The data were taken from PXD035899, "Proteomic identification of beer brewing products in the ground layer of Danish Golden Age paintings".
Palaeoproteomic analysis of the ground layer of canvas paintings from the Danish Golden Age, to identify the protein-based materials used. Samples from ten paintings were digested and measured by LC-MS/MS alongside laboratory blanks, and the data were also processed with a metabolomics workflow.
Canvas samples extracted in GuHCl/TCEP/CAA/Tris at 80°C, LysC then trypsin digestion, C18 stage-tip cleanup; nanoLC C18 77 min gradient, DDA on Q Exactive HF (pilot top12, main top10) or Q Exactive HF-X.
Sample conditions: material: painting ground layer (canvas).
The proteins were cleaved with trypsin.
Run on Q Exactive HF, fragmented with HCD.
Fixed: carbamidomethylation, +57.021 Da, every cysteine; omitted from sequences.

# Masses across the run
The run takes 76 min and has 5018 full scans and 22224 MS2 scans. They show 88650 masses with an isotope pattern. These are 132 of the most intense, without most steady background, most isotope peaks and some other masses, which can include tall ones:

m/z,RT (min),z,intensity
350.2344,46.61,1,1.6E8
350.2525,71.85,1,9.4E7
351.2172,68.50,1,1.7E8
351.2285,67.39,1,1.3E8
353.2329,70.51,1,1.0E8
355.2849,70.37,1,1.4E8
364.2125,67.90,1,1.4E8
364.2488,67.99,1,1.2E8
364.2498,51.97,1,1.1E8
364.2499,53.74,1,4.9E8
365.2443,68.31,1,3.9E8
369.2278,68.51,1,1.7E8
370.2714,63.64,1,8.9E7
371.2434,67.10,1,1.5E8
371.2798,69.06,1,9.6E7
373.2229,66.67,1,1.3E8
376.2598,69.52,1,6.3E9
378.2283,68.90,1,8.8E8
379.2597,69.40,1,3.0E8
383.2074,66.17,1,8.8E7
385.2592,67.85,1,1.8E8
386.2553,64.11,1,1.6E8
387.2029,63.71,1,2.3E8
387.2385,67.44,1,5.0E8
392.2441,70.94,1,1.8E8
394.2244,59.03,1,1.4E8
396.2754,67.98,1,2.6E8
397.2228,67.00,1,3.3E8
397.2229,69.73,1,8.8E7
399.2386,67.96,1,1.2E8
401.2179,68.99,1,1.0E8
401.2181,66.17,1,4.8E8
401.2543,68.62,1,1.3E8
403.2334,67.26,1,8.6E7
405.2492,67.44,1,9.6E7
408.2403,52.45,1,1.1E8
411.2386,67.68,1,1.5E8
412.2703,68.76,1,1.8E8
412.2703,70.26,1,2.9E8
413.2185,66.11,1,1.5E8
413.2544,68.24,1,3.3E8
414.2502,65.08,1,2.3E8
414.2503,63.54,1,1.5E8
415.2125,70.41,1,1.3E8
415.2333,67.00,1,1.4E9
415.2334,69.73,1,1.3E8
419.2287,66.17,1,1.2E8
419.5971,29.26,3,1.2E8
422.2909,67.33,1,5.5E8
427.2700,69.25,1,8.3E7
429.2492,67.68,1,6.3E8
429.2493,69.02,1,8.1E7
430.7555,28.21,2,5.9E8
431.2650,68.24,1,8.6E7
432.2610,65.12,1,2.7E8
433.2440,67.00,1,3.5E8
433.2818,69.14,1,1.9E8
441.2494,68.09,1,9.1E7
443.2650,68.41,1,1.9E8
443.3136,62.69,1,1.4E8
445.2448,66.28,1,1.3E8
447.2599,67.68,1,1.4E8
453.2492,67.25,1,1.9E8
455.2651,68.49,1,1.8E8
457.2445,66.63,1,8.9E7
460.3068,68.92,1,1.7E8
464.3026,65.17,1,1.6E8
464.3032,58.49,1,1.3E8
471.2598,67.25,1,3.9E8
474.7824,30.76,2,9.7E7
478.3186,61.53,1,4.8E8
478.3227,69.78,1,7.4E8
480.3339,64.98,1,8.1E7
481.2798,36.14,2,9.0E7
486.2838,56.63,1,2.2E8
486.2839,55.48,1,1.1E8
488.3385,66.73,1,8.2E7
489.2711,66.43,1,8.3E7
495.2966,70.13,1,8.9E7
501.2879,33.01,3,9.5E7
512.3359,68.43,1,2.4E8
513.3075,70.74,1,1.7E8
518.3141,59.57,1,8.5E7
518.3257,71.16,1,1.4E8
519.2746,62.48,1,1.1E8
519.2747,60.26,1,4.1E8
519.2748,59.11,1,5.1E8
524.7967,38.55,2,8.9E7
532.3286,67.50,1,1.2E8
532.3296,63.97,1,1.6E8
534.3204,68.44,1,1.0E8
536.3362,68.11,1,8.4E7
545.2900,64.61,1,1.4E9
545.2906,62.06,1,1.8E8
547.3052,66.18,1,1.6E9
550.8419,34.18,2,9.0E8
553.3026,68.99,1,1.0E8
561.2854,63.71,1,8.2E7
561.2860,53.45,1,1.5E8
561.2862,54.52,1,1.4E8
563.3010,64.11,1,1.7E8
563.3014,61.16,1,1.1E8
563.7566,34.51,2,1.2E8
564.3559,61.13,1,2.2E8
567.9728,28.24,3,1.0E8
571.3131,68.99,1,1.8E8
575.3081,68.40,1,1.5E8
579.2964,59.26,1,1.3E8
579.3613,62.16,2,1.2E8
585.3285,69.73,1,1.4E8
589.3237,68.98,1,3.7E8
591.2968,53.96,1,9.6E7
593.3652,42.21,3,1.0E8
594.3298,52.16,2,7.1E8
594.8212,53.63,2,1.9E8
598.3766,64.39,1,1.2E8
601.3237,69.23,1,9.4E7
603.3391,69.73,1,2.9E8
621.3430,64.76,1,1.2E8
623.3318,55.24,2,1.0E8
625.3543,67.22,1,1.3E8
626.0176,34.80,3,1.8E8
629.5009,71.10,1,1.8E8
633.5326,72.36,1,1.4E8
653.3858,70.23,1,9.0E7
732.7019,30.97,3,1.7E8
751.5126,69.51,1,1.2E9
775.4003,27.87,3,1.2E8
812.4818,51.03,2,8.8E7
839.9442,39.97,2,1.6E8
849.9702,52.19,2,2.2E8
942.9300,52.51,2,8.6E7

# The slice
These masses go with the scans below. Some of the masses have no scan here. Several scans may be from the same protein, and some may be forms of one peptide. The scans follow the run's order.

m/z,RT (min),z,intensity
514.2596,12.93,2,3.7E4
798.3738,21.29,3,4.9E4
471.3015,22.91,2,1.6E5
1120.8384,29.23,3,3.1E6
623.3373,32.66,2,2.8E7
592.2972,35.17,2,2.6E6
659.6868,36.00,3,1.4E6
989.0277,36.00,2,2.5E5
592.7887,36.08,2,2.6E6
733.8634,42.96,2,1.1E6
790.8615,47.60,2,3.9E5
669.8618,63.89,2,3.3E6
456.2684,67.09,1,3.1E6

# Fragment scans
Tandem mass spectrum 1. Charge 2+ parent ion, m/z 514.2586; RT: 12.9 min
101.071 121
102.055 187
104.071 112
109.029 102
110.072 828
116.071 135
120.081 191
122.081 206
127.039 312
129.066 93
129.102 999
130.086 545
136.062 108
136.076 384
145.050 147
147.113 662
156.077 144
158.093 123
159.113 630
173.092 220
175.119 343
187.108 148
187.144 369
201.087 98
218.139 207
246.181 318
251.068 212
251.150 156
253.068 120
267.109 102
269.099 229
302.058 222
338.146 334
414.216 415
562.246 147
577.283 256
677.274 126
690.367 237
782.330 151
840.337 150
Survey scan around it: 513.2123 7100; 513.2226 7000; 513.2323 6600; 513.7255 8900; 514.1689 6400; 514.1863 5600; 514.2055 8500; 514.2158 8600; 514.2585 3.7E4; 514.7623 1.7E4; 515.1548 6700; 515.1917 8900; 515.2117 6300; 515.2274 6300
Interpretation: AEHLSDEVK - 99%
Source protein: Large ribosomal subunit protein uL3 (RPL3, P14126, Saccharomyces cerevisiae)
Peak annotations:
* 102.06 = immonium E
* 110.07 = immonium H
* 129.10 = y1-18
* 130.09 = y1-17
* 147.11 = y1
* 173.09 = a2
* 201.09 = b2
* 246.18 = y2
* 338.15 = b3
* 414.22 = y7^2+
* 577.28 = y5
* 690.37 = y6
* 782.33 = b7

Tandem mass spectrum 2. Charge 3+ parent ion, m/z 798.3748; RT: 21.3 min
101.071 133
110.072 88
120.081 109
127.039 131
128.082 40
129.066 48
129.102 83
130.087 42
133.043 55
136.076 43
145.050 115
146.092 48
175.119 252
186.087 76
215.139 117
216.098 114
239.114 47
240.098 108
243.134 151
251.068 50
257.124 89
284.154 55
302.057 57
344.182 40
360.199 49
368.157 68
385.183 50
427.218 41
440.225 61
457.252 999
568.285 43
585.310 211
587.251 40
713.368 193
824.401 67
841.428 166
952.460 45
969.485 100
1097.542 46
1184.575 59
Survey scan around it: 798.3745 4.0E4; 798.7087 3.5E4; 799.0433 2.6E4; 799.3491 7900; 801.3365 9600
Interpretation: LETTCSQGFGQSQQQQQPGQR - 99%
Source protein: Avenin-like b2 (P0CZ05, Triticum aestivum)
Peak annotations:
* 101.07 = immonium Q
* 120.08 = immonium F
* 133.04 = immonium C(cam)
* 175.12 = y1
* 186.09 = QG internal
* 215.14 = a2
* 216.10 = SQ internal
* 243.13 = b2
* 257.12 = QQ internal
* 344.18 = b3
* 360.20 = y3
* 385.18 = QQQ internal
* 427.22 = b4-18
* 440.23 = y4-17
* 457.25 = y4
* 568.29 = y5-17
* 585.31 = y5
* 587.25 = b5-18
* 713.37 = y6
* 824.40 = y7-17
* 841.43 = y7
* 952.46 = y8-17
* 969.49 = y8
* 1097.54 = y9
* 1184.58 = y10

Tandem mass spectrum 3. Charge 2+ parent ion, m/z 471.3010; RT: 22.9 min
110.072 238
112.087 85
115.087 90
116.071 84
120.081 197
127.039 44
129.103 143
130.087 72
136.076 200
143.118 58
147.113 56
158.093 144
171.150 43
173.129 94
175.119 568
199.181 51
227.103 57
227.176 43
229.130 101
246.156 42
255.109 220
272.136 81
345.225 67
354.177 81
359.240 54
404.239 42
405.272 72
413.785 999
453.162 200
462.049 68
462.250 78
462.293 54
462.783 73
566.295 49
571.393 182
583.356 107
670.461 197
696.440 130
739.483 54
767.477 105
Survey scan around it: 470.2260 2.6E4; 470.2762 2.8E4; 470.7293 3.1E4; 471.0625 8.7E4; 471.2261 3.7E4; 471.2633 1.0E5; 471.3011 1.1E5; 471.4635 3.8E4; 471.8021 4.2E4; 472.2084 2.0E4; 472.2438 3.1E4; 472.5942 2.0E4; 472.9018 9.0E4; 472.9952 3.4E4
Interpretation: N(+0.98)RVVILAR - 99%
Source protein: Large ribosomal subunit protein eL32 (RPL32, P38061, Saccharomyces cerevisiae)
Peak annotations:
* 112.09 = immonium R-17
* 158.09 = y1-17
* 175.12 = y1
* 199.18 = IL-28 internal
* 227.18 = IL internal
* 229.13 = y2-17
* 246.16 = y2
* 255.11 = b2-17
* 272.14 = b2
* 354.18 = b3-17
* 359.24 = y3
* 405.27 = y7-17^2+
* 413.79 = y7^2+
* 462.29 = precursor-18^2+
* 462.78 = precursor-17^2+
* 571.39 = y5
* 583.36 = b5
* 670.46 = y6
* 696.44 = b6
* 739.48 = a7
* 767.48 = b7

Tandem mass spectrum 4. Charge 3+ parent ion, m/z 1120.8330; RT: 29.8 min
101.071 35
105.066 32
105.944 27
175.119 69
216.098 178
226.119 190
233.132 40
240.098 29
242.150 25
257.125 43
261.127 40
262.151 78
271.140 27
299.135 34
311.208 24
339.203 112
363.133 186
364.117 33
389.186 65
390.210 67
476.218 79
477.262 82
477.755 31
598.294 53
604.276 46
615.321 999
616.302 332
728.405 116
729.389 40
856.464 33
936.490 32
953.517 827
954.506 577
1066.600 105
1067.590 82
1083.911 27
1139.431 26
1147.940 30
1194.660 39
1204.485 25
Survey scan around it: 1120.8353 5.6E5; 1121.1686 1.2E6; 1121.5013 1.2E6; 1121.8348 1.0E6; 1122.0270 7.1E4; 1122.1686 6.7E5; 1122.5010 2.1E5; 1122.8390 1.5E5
Interpretation: no reliable match

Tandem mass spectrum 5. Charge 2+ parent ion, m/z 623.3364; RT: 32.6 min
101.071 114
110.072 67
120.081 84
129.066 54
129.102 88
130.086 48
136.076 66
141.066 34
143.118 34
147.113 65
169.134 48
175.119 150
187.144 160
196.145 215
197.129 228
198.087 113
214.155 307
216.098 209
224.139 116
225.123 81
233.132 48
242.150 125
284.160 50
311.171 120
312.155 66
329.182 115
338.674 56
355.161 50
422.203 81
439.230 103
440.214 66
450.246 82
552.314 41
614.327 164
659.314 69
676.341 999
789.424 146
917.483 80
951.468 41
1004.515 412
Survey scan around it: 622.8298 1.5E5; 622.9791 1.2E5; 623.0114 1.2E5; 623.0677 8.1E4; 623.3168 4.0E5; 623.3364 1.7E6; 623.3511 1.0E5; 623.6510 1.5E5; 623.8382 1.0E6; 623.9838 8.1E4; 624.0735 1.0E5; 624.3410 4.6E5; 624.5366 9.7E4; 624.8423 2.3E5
Interpretation: QLSQIPEQFR - 99%
Source protein: Avenin-like b2 (P0CZ05, Triticum aestivum) (or a close relative)
Peak annotations:
* 101.07 = a1
* 120.08 = immonium F
* 175.12 = y1
* 198.09 = SQ-18 internal
* 214.16 = a2
* 216.10 = SQ internal
* 224.14 = b2-18
* 225.12 = b2-17
* 242.15 = b2
* 311.17 = b3-18
* 312.16 = b3-17
* 329.18 = b3
* 338.67 = y5^2+
* 355.16 = PEQ internal
* 439.23 = b4-18
* 440.21 = b4-17
* 450.25 = y3
* 552.31 = b5-18
* 614.33 = precursor-18^2+
* 659.31 = y5-17
* 676.34 = y5
* 789.42 = y6
* 917.48 = y7
* 1004.52 = y8

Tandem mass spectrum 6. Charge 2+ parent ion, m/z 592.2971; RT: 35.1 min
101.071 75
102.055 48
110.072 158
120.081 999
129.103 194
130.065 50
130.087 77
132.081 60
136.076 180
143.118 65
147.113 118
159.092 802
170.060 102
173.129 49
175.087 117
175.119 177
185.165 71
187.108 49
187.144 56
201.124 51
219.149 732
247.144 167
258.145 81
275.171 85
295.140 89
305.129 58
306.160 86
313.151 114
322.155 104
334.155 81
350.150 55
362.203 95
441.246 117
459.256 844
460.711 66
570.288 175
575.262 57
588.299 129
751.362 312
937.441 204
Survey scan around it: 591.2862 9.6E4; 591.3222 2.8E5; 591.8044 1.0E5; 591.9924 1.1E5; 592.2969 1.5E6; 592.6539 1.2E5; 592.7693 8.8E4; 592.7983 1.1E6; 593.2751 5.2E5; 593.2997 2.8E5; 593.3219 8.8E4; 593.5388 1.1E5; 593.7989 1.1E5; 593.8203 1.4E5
Interpretation: VFWYEPSQK - 99%
Source protein: Invertase 2 (SUC2, P00724, Saccharomyces cerevisiae)
Peak annotations:
* 101.07 = immonium Q
* 102.06 = immonium E
* 120.08 = immonium F
* 129.10 = y1-18
* 130.09 = y1-17
* 136.08 = immonium Y
* 147.11 = y1
* 159.09 = immonium W
* 219.15 = a2
* 247.14 = b2
* 258.15 = y2-17
* 275.17 = y2
* 295.14 = PSQ-18 internal
* 306.16 = FW-28 internal
* 313.15 = PSQ internal
* 322.16 = WY-28 internal
* 334.16 = FW internal
* 350.15 = WY internal
* 362.20 = y3
* 441.25 = y4-18
* 459.26 = y4
* 460.71 = y7-17^2+
* 570.29 = y5-18
* 588.30 = y5
* 751.36 = y6
* 937.44 = y7

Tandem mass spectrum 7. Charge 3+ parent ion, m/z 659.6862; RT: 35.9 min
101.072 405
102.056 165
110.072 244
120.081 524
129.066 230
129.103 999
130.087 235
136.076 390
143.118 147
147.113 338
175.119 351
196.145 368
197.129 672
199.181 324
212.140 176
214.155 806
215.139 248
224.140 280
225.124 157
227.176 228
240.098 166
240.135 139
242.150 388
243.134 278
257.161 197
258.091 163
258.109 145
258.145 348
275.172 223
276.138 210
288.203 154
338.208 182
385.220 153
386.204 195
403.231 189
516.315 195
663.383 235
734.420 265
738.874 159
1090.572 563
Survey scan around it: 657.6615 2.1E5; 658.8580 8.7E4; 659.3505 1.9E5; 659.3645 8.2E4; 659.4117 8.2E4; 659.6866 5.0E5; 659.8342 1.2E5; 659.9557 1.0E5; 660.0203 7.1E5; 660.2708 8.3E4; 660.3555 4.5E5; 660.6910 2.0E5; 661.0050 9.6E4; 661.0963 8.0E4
Interpretation: QLLEQM(+15.99)KPCVAFLQQK - 99%
Source protein: Avenin-like b2 (P0CZ05, Triticum aestivum)
Peak annotations:
* 101.07 = a1
* 102.06 = immonium E
* 120.08 = immonium F
* 129.10 = y1-18
* 130.09 = y1-17
* 147.11 = y1
* 199.18 = LL-28 internal
* 214.16 = a2
* 215.14 = LE-28 internal
* 224.14 = b2-18
* 225.12 = b2-17
* 227.18 = LL internal
* 240.10 = EQ-18 internal
* 242.15 = b2
* 243.13 = LE internal
* 257.16 = y2-18
* 258.09 = PC internal
* 258.11 = EQ internal
* 258.15 = y2-17
* 275.17 = y2
* 276.14 = M(+15.99)K internal
* 338.21 = b3-17
* 385.22 = y3-18
* 386.20 = y3-17
* 403.23 = y3
* 516.32 = y4
* 663.38 = y5
* 734.42 = y6
* 738.87 = y12-17^2+
* 1090.57 = y9

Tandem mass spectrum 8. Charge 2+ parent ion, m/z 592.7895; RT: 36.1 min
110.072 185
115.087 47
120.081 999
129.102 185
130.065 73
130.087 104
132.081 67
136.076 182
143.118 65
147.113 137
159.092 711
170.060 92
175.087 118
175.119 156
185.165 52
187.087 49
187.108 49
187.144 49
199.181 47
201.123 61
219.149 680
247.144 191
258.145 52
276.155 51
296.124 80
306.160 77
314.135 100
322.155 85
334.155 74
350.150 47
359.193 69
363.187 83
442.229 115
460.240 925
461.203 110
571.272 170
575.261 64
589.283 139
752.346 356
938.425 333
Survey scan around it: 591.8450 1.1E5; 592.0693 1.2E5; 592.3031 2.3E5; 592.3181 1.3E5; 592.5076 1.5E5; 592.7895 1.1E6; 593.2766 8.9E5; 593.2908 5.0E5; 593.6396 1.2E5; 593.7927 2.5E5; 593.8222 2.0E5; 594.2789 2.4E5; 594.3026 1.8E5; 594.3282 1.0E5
Compared with scan 6, this peptide measures about 0.98 Da heavier. The peaks in common include that scan's b2 and y1. Moved by the same mass: scan 6's y2 to 276.16, y3 to 363.19, y4 to 460.24, y5 to 589.28, y6 to 752.35.
Interpretation: VFWYEPSQ(+0.98)K - 99%
Source protein: Invertase 2 (SUC2, P00724, Saccharomyces cerevisiae)
Peak annotations:
* 120.08 = immonium F
* 129.10 = y1-18
* 130.09 = y1-17
* 136.08 = immonium Y
* 147.11 = y1
* 159.09 = immonium W
* 219.15 = a2
* 247.14 = b2
* 258.15 = y2-18
* 276.16 = y2
* 296.12 = EPS-18 internal
* 306.16 = FW-28 internal
* 314.14 = EPS internal
* 322.16 = WY-28 internal
* 334.16 = FW internal
* 350.15 = WY internal
* 363.19 = y3
* 442.23 = y4-18
* 460.24 = y4
* 461.20 = y7-17^2+
* 571.27 = y5-18
* 589.28 = y5
* 752.35 = y6
* 938.43 = y7

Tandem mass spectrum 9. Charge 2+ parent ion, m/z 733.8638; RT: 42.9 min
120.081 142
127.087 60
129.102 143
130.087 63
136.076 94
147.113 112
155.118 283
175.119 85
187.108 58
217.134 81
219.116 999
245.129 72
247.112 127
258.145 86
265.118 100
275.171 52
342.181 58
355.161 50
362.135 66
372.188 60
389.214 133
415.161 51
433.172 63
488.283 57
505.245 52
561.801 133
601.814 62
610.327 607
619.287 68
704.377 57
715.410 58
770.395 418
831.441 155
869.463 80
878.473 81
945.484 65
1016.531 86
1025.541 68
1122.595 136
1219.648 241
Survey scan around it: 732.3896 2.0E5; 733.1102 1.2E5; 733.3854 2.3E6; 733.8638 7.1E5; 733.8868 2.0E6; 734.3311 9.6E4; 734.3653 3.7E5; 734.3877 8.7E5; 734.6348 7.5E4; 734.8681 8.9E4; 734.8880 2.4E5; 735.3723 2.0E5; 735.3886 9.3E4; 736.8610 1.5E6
Interpretation: EYSAFVPTNPWR - 90%
Source protein: Invertase 2 (SUC2, P00724, Saccharomyces cerevisiae)
Peak annotations:
* 120.08 = immonium F
* 136.08 = immonium Y
* 175.12 = y1
* 265.12 = a2
* 362.14 = b3-18
* 433.17 = b4-18
* 770.40 = y6
* 869.46 = y7
* 1016.53 = y8

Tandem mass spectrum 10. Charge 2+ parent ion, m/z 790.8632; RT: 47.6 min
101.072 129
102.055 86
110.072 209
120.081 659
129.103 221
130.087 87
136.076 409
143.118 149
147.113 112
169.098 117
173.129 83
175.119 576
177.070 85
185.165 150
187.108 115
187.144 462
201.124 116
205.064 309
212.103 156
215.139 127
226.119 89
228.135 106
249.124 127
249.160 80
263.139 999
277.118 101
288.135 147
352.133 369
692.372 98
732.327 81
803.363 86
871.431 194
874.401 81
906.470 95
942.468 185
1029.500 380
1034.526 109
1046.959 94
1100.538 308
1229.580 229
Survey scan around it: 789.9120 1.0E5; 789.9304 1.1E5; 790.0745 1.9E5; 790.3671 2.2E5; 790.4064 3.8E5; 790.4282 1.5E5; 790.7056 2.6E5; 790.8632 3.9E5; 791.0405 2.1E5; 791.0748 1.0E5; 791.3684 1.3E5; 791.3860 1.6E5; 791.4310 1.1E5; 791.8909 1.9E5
Interpretation: M(+15.99)GFEASASSFFLDR - 99%
Source protein: a variant or close relative of Invertase 2 (SUC2, P00724, Saccharomyces cerevisiae)
Peak annotations:
* 102.06 = immonium E
* 120.08 = immonium F
* 175.12 = y1
* 177.07 = a2
* 205.06 = b2
* 288.14 = b3-64
* 352.13 = b3
* 871.43 = y7
* 942.47 = y8
* 1029.50 = y9
* 1100.54 = y10
* 1229.58 = y11

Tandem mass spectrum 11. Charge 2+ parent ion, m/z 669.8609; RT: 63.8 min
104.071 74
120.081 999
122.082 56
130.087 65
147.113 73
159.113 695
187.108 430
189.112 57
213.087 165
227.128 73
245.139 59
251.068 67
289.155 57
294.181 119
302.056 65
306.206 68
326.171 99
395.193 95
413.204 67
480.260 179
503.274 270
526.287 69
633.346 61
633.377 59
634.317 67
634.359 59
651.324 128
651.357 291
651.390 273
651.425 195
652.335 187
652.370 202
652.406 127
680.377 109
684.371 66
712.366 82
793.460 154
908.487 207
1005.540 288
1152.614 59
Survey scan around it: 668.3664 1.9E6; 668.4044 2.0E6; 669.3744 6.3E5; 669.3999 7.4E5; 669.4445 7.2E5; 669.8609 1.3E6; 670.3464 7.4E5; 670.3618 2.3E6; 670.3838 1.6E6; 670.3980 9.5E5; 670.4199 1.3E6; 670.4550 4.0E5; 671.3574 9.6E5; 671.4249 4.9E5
Interpretation: SVFPDLSLWFK - 99%
Source protein: a variant or close relative of Invertase 2 (SUC2, P00724, Saccharomyces cerevisiae)
Peak annotations:
* 120.08 = immonium F
* 130.09 = y1-17
* 147.11 = y1
* 159.11 = a2
* 187.11 = b2
* 213.09 = PD internal
* 294.18 = y2
* 326.17 = PDL internal
* 413.20 = PDLS internal
* 480.26 = y3
* 503.27 = y8^2+
* 526.29 = PDLSL internal
* 680.38 = y5
* 712.37 = PDLSLW internal
* 793.46 = y6
* 908.49 = y7
* 1005.54 = y8
* 1152.61 = y9

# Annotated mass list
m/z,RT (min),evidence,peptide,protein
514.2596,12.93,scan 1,AEHLSDEVK,RPL3
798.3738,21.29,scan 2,LETTCSQGFGQSQQQQQPGQR,Avenin-like b2 (P0CZ05)
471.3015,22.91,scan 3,N(+0.98)RVVILAR,RPL32
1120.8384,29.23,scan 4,unknown,-
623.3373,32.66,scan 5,QLSQIPEQFR,Avenin-like b2 (P0CZ05) (or a close relative)
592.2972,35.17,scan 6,VFWYEPSQK,SUC2
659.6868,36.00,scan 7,QLLEQM(+15.99)KPCVAFLQQK,Avenin-like b2 (P0CZ05)
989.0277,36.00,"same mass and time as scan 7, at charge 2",QLLEQM(+15.99)KPCVAFLQQK,Avenin-like b2 (P0CZ05)
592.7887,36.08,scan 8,VFWYEPSQ(+0.98)K,SUC2
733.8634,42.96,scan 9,EYSAFVPTNPWR,SUC2
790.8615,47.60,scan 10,M(+15.99)GFEASASSFFLDR,a variant or close relative of SUC2
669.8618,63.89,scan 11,SVFPDLSLWFK,a variant or close relative of SUC2
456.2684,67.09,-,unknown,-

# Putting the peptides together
- Scans 2, 5 and 7: 3 peptides of Avenin-like b2 (P0CZ05, Triticum aestivum). These scans cover residues 20-56 and 203-212 of its 285 residues. 1 of the peptides could also come from a close relative.
- Scans 6, 8, 9, 10 and 11: 4 peptides of Invertase 2 (SUC2, P00724, Saccharomyces cerevisiae) or of its close relatives.